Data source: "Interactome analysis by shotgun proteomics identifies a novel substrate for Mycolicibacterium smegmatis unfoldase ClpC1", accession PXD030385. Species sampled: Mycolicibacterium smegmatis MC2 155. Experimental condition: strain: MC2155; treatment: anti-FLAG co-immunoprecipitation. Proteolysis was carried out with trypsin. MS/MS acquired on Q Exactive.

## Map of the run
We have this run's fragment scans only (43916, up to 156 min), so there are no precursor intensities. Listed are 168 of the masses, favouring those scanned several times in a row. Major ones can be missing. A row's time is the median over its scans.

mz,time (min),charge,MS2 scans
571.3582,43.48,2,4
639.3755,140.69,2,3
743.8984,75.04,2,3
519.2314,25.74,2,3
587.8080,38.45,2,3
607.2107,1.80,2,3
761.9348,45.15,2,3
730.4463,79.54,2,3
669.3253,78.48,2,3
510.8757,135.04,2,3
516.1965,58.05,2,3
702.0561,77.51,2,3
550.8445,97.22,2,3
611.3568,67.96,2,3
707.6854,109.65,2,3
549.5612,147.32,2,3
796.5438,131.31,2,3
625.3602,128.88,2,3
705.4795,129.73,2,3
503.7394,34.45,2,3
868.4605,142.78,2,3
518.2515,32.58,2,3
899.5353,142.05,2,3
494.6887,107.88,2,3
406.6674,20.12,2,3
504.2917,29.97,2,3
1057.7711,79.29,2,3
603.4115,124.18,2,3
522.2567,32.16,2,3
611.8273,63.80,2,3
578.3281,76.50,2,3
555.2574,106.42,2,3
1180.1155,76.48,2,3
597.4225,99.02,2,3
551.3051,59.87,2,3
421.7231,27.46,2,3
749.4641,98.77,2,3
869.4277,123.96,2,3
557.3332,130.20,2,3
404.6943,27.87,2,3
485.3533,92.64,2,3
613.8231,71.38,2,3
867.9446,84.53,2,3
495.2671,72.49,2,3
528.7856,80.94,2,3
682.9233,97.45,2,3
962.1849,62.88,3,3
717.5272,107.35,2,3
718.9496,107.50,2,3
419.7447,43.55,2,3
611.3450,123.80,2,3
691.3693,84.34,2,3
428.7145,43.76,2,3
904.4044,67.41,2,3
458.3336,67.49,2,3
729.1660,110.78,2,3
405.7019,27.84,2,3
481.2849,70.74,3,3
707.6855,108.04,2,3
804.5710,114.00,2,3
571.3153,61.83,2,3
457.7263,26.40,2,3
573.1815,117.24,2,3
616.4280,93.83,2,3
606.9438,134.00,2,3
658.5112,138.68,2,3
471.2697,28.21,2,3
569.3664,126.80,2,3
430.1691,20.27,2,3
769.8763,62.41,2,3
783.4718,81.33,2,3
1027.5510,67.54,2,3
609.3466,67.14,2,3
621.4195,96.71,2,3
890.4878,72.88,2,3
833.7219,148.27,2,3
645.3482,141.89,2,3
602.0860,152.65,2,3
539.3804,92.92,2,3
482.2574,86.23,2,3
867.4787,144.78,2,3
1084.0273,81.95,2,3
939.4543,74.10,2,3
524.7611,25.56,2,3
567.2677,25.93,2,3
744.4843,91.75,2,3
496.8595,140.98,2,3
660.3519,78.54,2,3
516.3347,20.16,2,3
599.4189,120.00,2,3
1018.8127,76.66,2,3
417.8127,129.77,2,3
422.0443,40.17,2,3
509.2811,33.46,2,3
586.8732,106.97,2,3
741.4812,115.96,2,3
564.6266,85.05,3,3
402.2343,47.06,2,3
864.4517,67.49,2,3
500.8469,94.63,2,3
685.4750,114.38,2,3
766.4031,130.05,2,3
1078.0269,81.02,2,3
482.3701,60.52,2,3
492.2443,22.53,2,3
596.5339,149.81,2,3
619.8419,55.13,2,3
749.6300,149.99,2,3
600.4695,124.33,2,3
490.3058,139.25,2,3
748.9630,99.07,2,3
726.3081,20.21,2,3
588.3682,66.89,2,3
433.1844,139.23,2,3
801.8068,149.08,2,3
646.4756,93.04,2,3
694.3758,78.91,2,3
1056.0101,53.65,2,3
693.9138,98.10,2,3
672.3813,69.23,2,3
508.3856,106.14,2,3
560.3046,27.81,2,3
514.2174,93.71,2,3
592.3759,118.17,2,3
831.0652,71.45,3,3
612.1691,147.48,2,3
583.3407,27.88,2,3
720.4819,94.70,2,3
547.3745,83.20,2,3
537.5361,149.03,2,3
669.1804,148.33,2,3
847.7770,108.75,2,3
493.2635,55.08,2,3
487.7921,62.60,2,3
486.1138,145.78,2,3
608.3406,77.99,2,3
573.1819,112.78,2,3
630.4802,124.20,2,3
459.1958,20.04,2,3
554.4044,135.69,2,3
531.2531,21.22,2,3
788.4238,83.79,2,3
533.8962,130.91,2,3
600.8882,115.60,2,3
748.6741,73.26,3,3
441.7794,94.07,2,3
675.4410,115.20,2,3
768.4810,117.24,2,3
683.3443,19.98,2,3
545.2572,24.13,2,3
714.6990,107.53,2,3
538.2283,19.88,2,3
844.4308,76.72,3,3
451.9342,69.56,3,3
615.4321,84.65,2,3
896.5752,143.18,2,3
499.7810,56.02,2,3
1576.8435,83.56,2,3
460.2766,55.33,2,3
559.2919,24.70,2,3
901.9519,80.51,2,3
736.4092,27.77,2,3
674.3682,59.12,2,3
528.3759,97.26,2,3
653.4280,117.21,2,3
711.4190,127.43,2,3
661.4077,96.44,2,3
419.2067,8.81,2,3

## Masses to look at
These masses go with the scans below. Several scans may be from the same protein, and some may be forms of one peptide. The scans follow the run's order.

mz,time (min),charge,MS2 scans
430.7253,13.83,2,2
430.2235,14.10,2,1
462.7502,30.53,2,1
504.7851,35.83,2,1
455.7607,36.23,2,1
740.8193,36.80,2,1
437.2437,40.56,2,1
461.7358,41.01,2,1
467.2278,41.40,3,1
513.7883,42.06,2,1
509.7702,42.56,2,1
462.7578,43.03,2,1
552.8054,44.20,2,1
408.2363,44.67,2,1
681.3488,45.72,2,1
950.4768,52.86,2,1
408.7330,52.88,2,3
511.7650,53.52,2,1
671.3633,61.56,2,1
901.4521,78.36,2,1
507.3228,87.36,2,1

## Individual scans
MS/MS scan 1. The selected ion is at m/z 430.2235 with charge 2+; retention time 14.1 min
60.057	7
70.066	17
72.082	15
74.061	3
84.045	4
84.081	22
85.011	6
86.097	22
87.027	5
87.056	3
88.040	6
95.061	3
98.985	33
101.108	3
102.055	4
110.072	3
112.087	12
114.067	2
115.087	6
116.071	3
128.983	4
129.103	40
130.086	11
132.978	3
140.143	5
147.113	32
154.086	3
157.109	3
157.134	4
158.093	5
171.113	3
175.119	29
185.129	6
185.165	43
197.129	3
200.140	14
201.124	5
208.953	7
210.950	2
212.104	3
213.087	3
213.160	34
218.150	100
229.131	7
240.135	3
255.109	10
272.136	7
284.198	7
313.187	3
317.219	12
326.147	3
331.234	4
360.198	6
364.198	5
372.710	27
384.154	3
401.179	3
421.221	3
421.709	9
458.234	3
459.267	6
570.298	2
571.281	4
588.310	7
ID: DREVANR (0.99)
Marked peaks: V immonium at 72.082; E-H2O immonium at 84.045; N immonium at 87.056; a1 at 88.040; E immonium at 102.055; R-NH3 immonium at 112.087; y1-H2O at 157.109; y1-NH3 at 158.093; y1 at 175.119; b2-NH3 at 255.109; b2 at 272.136; y3 at 360.198; y6-NH3²⁺ at 364.198; y6²⁺ at 372.710; b3-NH3 at 384.154; b3 at 401.179; precursor-H2O²⁺ at 421.221; precursor-NH3²⁺ at 421.709; y4 at 459.267; y5-H2O at 570.298; b5 at 571.281; y5 at 588.310

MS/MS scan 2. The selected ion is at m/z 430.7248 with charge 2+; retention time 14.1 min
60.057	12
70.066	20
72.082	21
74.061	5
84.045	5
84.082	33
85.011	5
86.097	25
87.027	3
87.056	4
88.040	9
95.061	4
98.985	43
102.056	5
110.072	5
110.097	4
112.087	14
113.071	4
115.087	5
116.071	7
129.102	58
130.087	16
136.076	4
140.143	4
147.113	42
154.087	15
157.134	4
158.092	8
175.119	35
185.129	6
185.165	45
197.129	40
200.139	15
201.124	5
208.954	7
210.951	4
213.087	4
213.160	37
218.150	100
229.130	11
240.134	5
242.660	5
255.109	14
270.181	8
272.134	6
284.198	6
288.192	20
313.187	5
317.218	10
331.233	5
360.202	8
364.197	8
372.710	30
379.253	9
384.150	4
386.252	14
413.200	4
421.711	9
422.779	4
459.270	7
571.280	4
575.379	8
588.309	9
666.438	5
ID: DREVANR with an M+1 precursor (0.99)
Marked peaks: V immonium at 72.082; E-H2O immonium at 84.045; N immonium at 87.056; a1 at 88.040; E immonium at 102.056; R-NH3 immonium at 112.087; y1-NH3 at 158.092; y1 at 175.119; b2-NH3 at 255.109; b2 at 272.134; y3 at 360.202; y6-NH3²⁺ at 364.197; y6²⁺ at 372.710; b3-NH3 at 384.150; precursor-NH3²⁺ at 421.711; y4 at 459.270; b5 at 571.280; y5 at 588.309

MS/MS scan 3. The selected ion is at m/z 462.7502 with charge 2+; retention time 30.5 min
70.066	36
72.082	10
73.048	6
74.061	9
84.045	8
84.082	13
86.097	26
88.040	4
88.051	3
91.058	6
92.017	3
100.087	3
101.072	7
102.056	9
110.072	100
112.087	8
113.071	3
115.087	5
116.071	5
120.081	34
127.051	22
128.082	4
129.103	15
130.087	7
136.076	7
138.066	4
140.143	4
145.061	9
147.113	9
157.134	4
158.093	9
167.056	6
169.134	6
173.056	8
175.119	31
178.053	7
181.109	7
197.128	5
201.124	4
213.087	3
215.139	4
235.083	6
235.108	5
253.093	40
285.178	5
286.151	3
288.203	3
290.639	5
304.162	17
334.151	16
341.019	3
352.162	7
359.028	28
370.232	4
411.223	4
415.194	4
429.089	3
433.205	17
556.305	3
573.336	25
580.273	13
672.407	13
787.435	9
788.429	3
ID: HDVPVTTR (0.98)
Marked peaks: P immonium at 70.066; V immonium at 72.082; T immonium at 74.061; D immonium at 88.040; H immonium at 110.072; R-NH3 immonium at 112.087; y1-NH3 at 158.093; int. VP-CO at 169.134; y1 at 175.119; int. VP at 197.128; int. VT at 201.124; b2-H2O at 235.083; b2 at 253.093; b3-H2O at 334.151; b3 at 352.162; int. DVPV at 411.223; y5-NH3 at 556.305; y5 at 573.336; y6 at 672.407; y7 at 787.435

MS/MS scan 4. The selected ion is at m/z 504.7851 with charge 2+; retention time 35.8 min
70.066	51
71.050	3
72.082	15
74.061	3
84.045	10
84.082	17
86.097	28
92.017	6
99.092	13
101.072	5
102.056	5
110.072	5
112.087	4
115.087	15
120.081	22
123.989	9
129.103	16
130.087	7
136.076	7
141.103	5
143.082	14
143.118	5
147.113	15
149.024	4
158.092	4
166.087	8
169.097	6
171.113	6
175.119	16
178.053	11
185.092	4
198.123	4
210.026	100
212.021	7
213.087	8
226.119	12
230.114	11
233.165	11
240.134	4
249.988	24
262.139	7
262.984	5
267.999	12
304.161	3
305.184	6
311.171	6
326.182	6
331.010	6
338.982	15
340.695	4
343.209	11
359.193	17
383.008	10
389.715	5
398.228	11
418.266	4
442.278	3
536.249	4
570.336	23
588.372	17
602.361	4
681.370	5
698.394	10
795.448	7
ID: AAAPQGAVPAR (0.99)
Marked peaks: P immonium at 70.066; V immonium at 72.082; Q-NH3 immonium at 84.045; Q immonium at 101.072; R-NH3 immonium at 112.087; a2 at 115.087; b2 at 143.082; y1-NH3 at 158.092; y1 at 175.119; int. AAP at 240.134; b4 at 311.171; y3-NH3 at 326.182; y3 at 343.209; y8-NH3²⁺ at 389.715; y8²⁺ at 398.228; y4 at 442.278; y6 at 570.336; y7-NH3 at 681.370; y7 at 698.394; y8 at 795.448

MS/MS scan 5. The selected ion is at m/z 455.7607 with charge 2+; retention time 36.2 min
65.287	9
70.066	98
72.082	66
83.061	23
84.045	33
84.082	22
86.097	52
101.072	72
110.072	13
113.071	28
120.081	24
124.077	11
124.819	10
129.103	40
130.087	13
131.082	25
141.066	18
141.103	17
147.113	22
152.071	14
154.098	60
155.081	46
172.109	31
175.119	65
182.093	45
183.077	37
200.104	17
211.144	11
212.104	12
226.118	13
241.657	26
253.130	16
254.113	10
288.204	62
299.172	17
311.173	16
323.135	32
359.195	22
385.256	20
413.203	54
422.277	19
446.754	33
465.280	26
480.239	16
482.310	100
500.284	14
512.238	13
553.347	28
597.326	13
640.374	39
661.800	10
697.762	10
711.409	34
ID: QAASAPPLR (0.99)
Marked peaks: P immonium at 70.066; Q-NH3 immonium at 84.045; L/I immonium at 86.097; a1 at 101.072; a2 at 172.109; y1 at 175.119; b2-H2O at 182.093; b2-NH3 at 183.077; b2 at 200.104; int. PL at 211.144; y4²⁺ at 241.657; b3-H2O at 253.130; b3-NH3 at 254.113; y2 at 288.204; y3 at 385.256; precursor-H2O²⁺ at 446.754; y4-NH3 at 465.280; y4 at 482.310; y5 at 553.347; y6 at 640.374; y7 at 711.409

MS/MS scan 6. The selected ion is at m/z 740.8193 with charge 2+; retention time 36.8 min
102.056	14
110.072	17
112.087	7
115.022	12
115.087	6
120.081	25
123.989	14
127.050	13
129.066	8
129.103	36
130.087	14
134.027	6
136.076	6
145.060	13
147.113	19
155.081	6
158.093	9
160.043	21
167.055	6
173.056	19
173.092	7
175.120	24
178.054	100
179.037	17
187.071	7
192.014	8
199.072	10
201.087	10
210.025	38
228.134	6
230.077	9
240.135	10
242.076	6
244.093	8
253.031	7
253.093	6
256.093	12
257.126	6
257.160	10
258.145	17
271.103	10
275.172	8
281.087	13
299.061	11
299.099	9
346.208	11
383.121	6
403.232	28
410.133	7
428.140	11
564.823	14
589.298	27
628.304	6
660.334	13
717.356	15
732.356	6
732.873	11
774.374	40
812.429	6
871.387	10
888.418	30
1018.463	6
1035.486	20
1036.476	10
ID: GDGSEFNGGAGEGAQK (0.99)
Marked peaks: E immonium at 102.056; F immonium at 120.081; y1-H2O at 129.103; y1-NH3 at 130.087; a2 at 145.060; y1 at 147.113; b2 at 173.056; b3 at 230.077; int. GEG at 244.093; int. GAQ at 257.126; y2-H2O at 257.160; y2-NH3 at 258.145; y2 at 275.172; b4-H2O at 299.099; y3 at 346.208; y4 at 403.232; b5-H2O at 428.140; y6 at 589.298; y7 at 660.334; y8 at 717.356; y9 at 774.374; y10-NH3 at 871.387; y10 at 888.418; y11-NH3 at 1018.463; y11 at 1035.486

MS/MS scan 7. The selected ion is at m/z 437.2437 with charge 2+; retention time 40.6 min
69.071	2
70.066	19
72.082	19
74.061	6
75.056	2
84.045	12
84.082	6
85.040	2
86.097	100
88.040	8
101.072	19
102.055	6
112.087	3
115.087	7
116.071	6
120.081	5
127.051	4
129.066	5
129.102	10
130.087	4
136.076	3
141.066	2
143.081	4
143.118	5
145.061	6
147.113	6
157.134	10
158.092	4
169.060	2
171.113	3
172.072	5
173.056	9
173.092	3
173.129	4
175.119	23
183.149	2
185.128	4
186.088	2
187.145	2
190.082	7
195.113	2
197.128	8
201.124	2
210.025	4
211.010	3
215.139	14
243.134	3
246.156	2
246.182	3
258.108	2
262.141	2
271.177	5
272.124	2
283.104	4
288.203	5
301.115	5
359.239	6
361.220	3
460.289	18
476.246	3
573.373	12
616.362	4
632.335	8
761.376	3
ID: DGQITAIR (0.99)
Marked peaks: T immonium at 74.061; Q-NH3 immonium at 84.045; L/I immonium at 86.097; a1 at 88.040; Q immonium at 101.072; R-NH3 immonium at 112.087; a2 at 145.061; int. AI-CO at 157.134; y1-NH3 at 158.092; b2 at 173.056; int. TA at 173.092; y1 at 175.119; int. AI at 185.128; int. GQ at 186.088; int. IT-CO at 187.145; int. IT-H2O at 197.128; int. IT at 215.139; y2-NH3 at 271.177; b3-H2O at 283.104; y2 at 288.203; b3 at 301.115; y3 at 359.239; y4 at 460.289; y5 at 573.373

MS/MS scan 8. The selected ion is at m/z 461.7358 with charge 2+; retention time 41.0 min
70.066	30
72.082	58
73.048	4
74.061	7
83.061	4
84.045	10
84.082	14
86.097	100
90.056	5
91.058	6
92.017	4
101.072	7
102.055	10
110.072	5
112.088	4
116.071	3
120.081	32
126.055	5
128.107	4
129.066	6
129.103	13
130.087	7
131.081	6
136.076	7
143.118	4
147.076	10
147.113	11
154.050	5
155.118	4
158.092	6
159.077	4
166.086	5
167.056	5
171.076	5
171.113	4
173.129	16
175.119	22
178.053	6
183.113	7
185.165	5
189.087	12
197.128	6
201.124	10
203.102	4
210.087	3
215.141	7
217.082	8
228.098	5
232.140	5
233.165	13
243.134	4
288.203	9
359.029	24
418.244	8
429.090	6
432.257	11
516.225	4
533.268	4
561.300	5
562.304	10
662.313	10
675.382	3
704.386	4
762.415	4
ID: FIEDGSVR (0.70); alternatively something else (0.30)
Marked peaks: V immonium at 72.082; E-H2O immonium at 84.045; L/I immonium at 86.097; E immonium at 102.055; R-NH3 immonium at 112.088; F immonium at 120.081; y1-NH3 at 158.092; y1 at 175.119; a2 at 233.165; y4 at 418.244; y5 at 533.268; y6 at 662.313

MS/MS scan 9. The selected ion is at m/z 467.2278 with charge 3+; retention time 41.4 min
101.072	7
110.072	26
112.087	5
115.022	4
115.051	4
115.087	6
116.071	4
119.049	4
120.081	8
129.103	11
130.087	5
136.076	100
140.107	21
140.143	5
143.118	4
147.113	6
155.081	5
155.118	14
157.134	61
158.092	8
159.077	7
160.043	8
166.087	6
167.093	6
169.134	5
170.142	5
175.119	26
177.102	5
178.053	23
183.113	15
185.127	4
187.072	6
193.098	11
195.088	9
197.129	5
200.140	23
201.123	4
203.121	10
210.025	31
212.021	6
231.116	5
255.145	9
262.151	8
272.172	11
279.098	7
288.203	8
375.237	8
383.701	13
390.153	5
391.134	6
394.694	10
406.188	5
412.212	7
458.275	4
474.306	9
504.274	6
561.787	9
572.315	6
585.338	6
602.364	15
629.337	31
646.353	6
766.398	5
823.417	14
ID: GGYDALGHGNSVPR (0.99)
Marked peaks: H immonium at 110.072; R-NH3 immonium at 112.087; b2 at 115.051; Y immonium at 136.076; y1-NH3 at 158.092; y1 at 175.119; y2-NH3 at 255.145; y2 at 272.172; y7²⁺ at 383.701; y8²⁺ at 412.212; y4 at 458.275; y10²⁺ at 504.274; y11²⁺ at 561.787; y5 at 572.315; y6 at 629.337; y7 at 766.398; y8 at 823.417

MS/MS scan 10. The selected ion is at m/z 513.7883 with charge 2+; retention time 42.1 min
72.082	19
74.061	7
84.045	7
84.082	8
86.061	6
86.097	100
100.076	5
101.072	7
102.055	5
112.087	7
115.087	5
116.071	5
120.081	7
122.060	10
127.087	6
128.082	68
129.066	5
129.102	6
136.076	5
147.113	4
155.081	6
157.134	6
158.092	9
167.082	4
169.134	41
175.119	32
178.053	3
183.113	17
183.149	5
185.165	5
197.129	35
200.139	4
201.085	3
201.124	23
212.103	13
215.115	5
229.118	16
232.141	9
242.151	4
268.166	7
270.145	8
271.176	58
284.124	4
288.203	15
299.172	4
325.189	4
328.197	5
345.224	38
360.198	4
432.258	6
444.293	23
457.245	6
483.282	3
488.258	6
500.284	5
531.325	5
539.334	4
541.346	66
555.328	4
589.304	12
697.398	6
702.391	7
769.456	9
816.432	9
ID: LPNLTQGQR (0.98)
Marked peaks: T immonium at 74.061; Q-NH3 immonium at 84.045; L/I immonium at 86.097; Q immonium at 101.072; R-NH3 immonium at 112.087; y1-NH3 at 158.092; y1 at 175.119; a2 at 183.149; b3 at 325.189; y3 at 360.198; y8²⁺ at 457.245; y4 at 488.258; y5 at 589.304; y6 at 702.391; y7 at 816.432

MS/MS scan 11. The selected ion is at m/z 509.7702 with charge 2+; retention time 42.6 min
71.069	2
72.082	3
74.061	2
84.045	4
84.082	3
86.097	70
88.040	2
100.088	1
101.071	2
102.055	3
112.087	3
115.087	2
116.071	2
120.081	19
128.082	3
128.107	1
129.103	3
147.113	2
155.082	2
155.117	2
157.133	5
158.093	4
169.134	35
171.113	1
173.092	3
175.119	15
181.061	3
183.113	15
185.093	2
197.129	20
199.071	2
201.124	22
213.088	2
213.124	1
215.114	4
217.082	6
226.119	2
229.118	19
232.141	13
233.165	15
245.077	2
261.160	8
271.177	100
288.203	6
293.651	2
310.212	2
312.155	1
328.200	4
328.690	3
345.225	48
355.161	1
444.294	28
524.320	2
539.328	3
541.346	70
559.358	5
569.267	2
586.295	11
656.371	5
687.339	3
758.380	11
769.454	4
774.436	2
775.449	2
ID: LFATPQEGR (0.99)
Marked peaks: T immonium at 74.061; E-H2O immonium at 84.045; L/I immonium at 86.097; Q immonium at 101.071; E immonium at 102.055; R-NH3 immonium at 112.087; F immonium at 120.081; y1-NH3 at 158.093; y1 at 175.119; y2-NH3 at 215.114; y2 at 232.141; a2 at 233.165; b2 at 261.160; y5²⁺ at 293.651; int. PQE at 355.161; y5-NH3 at 569.267; y5 at 586.295; y6 at 687.339; y7 at 758.380

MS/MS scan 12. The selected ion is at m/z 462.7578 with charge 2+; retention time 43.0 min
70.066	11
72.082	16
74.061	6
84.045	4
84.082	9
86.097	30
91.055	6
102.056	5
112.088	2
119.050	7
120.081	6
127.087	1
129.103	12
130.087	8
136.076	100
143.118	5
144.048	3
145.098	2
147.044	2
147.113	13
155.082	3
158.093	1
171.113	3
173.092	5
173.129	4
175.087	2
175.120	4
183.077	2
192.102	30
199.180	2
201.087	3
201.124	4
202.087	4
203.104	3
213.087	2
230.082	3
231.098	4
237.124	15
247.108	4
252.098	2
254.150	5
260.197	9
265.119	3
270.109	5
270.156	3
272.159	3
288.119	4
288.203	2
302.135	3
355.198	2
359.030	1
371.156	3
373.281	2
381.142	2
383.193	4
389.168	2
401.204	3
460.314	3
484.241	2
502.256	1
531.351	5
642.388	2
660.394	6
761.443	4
ID: YTEASLIK (0.99)
Marked peaks: T immonium at 74.061; E-H2O immonium at 84.045; K-NH3 immonium at 84.082; L/I immonium at 86.097; E immonium at 102.056; y1-H2O at 129.103; y1-NH3 at 130.087; Y immonium at 136.076; y1 at 147.113; int. EA-CO at 173.092; int. SL-CO at 173.129; int. EA-H2O at 183.077; int. EA at 201.087; int. SL at 201.124; int. TE-CO at 203.104; int. TE-H2O at 213.087; int. TE at 231.098; a2 at 237.124; b2-H2O at 247.108; int. ASL-H2O at 254.150; y2 at 260.197; b2 at 265.119; int. EAS-H2O at 270.109; int. ASL at 272.159; int. EAS at 288.119; int. TEA at 302.135; y3 at 373.281; int. TEAS at 389.168; int. EASL at 401.204; y4 at 460.314; y5 at 531.351; y6-H2O at 642.388; y6 at 660.394; y7 at 761.443

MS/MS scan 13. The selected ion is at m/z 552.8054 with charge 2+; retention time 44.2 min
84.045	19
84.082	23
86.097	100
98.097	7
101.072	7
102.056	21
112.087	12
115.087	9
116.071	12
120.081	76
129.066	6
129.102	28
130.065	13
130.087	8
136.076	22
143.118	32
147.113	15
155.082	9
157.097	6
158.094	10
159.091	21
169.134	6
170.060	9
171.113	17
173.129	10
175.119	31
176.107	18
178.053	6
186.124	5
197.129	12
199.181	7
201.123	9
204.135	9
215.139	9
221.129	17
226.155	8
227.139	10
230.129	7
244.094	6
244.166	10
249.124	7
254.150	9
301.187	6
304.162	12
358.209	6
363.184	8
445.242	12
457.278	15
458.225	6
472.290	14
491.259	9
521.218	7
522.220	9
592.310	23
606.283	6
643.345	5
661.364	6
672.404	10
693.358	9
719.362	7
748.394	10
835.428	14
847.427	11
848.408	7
ID: VGLSSSALSQR (0.99)
Marked peaks: Q-NH3 immonium at 84.045; L/I immonium at 86.097; Q immonium at 101.072; R-NH3 immonium at 112.087; a2 at 129.102; b2 at 157.097; y1-NH3 at 158.094; y1 at 175.119; y6 at 661.364; y7 at 748.394; y8 at 835.428

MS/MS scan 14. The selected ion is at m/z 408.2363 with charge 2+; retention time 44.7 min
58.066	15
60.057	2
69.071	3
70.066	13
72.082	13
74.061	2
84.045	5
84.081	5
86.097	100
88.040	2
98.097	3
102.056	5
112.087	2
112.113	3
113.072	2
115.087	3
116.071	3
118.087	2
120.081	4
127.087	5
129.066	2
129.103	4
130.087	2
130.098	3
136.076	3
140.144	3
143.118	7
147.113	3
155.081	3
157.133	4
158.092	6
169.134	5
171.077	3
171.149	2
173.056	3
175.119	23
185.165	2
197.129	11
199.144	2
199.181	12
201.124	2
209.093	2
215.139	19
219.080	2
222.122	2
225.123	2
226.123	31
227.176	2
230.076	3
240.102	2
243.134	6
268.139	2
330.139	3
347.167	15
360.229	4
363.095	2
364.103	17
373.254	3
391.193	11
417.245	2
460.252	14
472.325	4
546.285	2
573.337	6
ID: ELLIDGR (0.60); alternatively something else (0.40)
Marked peaks: E-H2O immonium at 84.045; L/I immonium at 86.097; D immonium at 88.040; a1 at 102.056; R-NH3 immonium at 112.087; y1-NH3 at 158.092; int. DG at 173.056; y1 at 175.119; int. LL-CO at 199.181; a2 at 215.139; b2-H2O at 225.123; int. LL at 227.176; b2 at 243.134; y3-NH3 at 330.139; y3 at 347.167; y4 at 460.252; y5 at 573.337

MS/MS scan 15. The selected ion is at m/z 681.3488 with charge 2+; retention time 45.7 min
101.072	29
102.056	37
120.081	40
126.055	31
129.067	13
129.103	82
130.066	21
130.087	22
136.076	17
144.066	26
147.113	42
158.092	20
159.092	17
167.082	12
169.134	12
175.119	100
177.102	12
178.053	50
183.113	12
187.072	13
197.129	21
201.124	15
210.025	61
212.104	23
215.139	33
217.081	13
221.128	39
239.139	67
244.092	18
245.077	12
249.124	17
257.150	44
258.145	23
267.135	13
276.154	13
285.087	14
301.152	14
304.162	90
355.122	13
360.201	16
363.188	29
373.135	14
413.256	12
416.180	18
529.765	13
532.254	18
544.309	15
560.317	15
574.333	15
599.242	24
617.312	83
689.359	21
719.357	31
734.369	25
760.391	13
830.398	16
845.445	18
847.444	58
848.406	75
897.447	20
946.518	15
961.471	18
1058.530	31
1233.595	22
ID: KGDDVLTITDER (0.99)
Marked peaks: E immonium at 102.056; y1-NH3 at 158.092; y1 at 175.119; b3 at 301.152; y2 at 304.162; b4 at 416.180; b10²⁺ at 529.765; y11²⁺ at 617.312; y6 at 734.369; y7 at 847.444; y8 at 946.518; b10 at 1058.530; y11 at 1233.595

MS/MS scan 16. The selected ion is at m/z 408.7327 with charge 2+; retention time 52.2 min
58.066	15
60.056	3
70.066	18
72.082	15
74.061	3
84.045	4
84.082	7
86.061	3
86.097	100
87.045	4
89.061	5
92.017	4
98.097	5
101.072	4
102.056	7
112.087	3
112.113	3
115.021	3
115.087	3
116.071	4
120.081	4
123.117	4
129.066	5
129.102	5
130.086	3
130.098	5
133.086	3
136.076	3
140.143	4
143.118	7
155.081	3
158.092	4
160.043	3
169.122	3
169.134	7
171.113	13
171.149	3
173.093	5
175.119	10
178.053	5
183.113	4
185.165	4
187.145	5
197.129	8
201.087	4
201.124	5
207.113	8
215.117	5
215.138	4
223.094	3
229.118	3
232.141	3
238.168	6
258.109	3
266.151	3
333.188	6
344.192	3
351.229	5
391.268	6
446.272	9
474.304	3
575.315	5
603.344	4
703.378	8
ID: VAAEVTAR (0.75); alternatively something else (0.25)
Marked peaks: V immonium at 72.082; T immonium at 74.061; E-H2O immonium at 84.045; E immonium at 102.056; R-NH3 immonium at 112.087; a2 at 143.118; y1-NH3 at 158.092; b2 at 171.113; y1 at 175.119; y4 at 446.272; y5 at 575.315

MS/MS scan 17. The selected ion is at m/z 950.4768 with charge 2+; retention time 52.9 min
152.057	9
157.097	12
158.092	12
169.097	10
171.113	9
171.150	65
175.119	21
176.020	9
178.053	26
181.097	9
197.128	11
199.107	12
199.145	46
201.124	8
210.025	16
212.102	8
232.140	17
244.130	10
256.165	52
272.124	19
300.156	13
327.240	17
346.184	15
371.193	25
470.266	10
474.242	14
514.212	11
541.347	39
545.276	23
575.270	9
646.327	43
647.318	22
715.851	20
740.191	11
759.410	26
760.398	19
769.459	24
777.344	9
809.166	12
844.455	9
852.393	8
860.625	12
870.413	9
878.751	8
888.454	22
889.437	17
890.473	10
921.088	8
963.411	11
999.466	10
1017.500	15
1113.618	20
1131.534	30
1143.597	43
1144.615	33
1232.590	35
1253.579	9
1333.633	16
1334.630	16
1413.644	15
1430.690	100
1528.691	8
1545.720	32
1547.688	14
ID: VVGVDPTTNEEITAQNGR (0.99)
Marked peaks: int. VG at 157.097; y1-NH3 at 158.092; int. PT-CO at 171.113; a2 at 171.150; y1 at 175.119; int. PT-H2O at 181.097; int. PT at 199.107; b2 at 199.145; y2 at 232.140; b3 at 256.165; int. GVD at 272.124; int. PTT at 300.156; y3 at 346.184; int. VGVD at 371.193; b5 at 470.266; y4 at 474.242; y5 at 545.276; y6 at 646.327; y13²⁺ at 715.851; y7 at 759.410; y8 at 888.454; y9 at 1017.500; y10 at 1131.534; y11 at 1232.590; y12 at 1333.633; y12 13C at 1334.630; y13 at 1430.690; y14-NH3 at 1528.691; y14 at 1545.720

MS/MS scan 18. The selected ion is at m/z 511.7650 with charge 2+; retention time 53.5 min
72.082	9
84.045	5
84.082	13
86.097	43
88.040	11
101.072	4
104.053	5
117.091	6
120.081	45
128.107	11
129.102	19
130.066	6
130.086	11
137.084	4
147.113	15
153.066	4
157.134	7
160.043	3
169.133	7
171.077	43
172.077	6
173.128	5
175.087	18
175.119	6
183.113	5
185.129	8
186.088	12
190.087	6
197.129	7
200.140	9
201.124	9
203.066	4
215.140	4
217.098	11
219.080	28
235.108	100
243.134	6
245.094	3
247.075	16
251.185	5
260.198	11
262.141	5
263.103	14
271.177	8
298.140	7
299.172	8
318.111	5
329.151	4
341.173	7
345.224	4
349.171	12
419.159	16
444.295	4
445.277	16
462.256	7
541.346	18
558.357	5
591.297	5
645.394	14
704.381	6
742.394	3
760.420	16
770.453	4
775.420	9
ID: DFDSLGQLK (0.99)
Marked peaks: Q-NH3 immonium at 84.045; K-NH3 immonium at 84.082; L/I immonium at 86.097; a1 at 88.040; Q immonium at 101.072; F immonium at 120.081; y1-H2O at 129.102; y1-NH3 at 130.086; y1 at 147.113; int. SL-CO at 173.128; int. SL-H2O at 183.113; int. GQ at 186.088; int. SL at 201.124; int. DS at 203.066; a2 at 235.108; b2-H2O at 245.094; y2 at 260.198; b2 at 263.103; int. LGQ at 299.172; y4 at 445.277; y5 at 558.357; y6 at 645.394; y7 at 760.420
Apparently also in the isolation window: DMALELSDK/2 at m/z 511.25, with b2 at 247.075; y2 at 262.141; b3 at 318.111; y3 at 349.171; y4 at 462.256; y5 at 591.297; y6 at 704.381; y7 at 775.420

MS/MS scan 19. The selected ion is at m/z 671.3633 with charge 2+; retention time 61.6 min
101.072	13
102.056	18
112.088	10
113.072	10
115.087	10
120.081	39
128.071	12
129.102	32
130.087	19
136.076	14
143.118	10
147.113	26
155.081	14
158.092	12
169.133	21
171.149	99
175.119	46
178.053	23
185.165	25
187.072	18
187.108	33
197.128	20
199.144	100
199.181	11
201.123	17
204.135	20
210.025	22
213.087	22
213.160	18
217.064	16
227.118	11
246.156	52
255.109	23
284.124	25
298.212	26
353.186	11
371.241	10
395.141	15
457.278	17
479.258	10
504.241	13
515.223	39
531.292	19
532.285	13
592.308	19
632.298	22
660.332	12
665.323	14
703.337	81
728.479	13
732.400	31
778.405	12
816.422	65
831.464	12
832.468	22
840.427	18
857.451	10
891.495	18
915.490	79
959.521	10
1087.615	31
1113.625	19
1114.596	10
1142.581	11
ID: QLVGGNLEGIDAR (0.90)
Marked peaks: a1 at 101.072; E immonium at 102.056; R-NH3 immonium at 112.088; y1-NH3 at 158.092; y1 at 175.119; y2 at 246.156; y5 at 531.292; y6 at 660.332

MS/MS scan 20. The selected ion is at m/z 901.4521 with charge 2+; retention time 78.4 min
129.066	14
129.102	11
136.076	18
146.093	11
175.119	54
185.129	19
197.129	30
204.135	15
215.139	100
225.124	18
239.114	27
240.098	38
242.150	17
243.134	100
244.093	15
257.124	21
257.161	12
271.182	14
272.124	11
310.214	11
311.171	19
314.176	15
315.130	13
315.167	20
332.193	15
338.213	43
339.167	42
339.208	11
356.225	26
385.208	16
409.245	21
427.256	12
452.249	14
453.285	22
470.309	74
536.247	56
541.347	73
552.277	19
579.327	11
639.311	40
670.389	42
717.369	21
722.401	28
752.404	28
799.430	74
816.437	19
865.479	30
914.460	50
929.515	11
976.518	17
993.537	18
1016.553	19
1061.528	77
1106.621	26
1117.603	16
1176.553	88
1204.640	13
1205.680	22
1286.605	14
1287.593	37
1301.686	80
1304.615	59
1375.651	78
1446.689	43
ID: ELLAAQDFDEEAPVVR (0.99)
Marked peaks: y1 at 175.119; int. LA at 185.129; int. PV at 197.129; a2 at 215.139; b2-H2O at 225.124; b2 at 243.134; int. QD at 244.093; y2-NH3 at 257.161; int. AQD at 315.130; b4-H2O at 409.245; b4 at 427.256; y4-NH3 at 453.285; y4 at 470.309; y5 at 541.347; y6 at 670.389; y7 at 799.430; y8 at 914.460; y9 at 1061.528; y10 at 1176.553; y11-H2O at 1286.605; y11-NH3 at 1287.593; y11 at 1304.615; y12 at 1375.651; y13 at 1446.689

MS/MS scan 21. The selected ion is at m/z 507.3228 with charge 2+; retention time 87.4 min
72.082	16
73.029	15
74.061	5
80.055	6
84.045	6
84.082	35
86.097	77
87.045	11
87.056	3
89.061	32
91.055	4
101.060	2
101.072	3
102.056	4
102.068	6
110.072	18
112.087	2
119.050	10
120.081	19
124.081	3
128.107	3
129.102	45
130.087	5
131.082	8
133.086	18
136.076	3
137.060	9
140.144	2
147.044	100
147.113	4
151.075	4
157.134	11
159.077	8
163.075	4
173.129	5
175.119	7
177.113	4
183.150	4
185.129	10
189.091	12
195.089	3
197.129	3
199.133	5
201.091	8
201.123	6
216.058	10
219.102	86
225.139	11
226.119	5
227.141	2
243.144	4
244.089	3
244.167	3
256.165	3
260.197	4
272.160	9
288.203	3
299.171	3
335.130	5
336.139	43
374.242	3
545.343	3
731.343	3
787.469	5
ID: SALALALNKL (0.90)
Marked peaks: K-NH3 immonium at 84.082; L/I immonium at 86.097; N immonium at 87.056; a2 at 131.082; b2 at 159.077; a3 at 244.167; y2 at 260.197; b3 at 272.160; y3 at 374.242

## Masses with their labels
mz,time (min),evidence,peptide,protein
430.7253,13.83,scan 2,DREVANR with an M+1 precursor,MSMEG_5835
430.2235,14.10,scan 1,DREVANR,MSMEG_5835
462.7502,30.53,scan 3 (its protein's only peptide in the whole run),HDVPVTTR,Xaa-Pro dipeptidyl-peptidase C-terminal domain-containing protein (I7FRY2) (rests on one peptide)
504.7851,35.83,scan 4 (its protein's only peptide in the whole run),AAAPQGAVPAR,DNA helicase (I7FFQ2) (rests on one peptide)
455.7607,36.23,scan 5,QAASAPPLR,topA
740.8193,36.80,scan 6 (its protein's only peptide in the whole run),GDGSEFNGGAGEGAQK,pstS (rests on one peptide)
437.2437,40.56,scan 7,DGQITAIR,MSMEG_5835
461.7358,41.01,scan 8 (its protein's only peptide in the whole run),FIEDGSVR (uncertain),"ABC transporter extracellular solute binding protein (I7FPV3), if the peptide is right (rests on one peptide)"
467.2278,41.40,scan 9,GGYDALGHGNSVPR,MSMEG_5835
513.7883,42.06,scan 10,LPNLTQGQR,topA
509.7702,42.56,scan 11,LFATPQEGR,topA
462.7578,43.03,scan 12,YTEASLIK,topA
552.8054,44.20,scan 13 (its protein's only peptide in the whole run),VGLSSSALSQR,"ABC-type molybdenum transport system, ATPase component (A0QRA5) (rests on one peptide)"
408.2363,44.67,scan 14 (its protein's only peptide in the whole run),ELLIDGR (uncertain),"phnF, if the peptide is right (rests on one peptide)"
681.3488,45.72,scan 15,KGDDVLTITDER,topA
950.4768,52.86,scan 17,VVGVDPTTNEEITAQNGR,topA
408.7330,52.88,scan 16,VAAEVTAR (uncertain),"MSMEG_5835, if the peptide is right"
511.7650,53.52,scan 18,DFDSLGQLK,topA
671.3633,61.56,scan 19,QLVGGNLEGIDAR,topA
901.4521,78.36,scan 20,ELLAAQDFDEEAPVVR,tuf
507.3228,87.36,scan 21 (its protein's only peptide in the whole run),SALALALNKL,rpsT (rests on one peptide)

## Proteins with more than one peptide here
- Scans 1, 2, 7 and 9: 3 peptides of KsdD-like steroid dehydrogenase MSMEG_5835 (MSMEG_5835, A0R4H4). These scans cover residues 125-138, 424-430 and 434-441 of its 547 residues. Scan 16 may belong here too.
- Scans 5, 10, 11, 12, 15, 17, 18 and 19: 8 peptides of DNA topoisomerase 1 (topA, A0R5D9). These scans cover residues 253-261, 485-493, 512-519, 622-634, 698-706, 788-805, 846-854 and 888-899 of its 936 residues.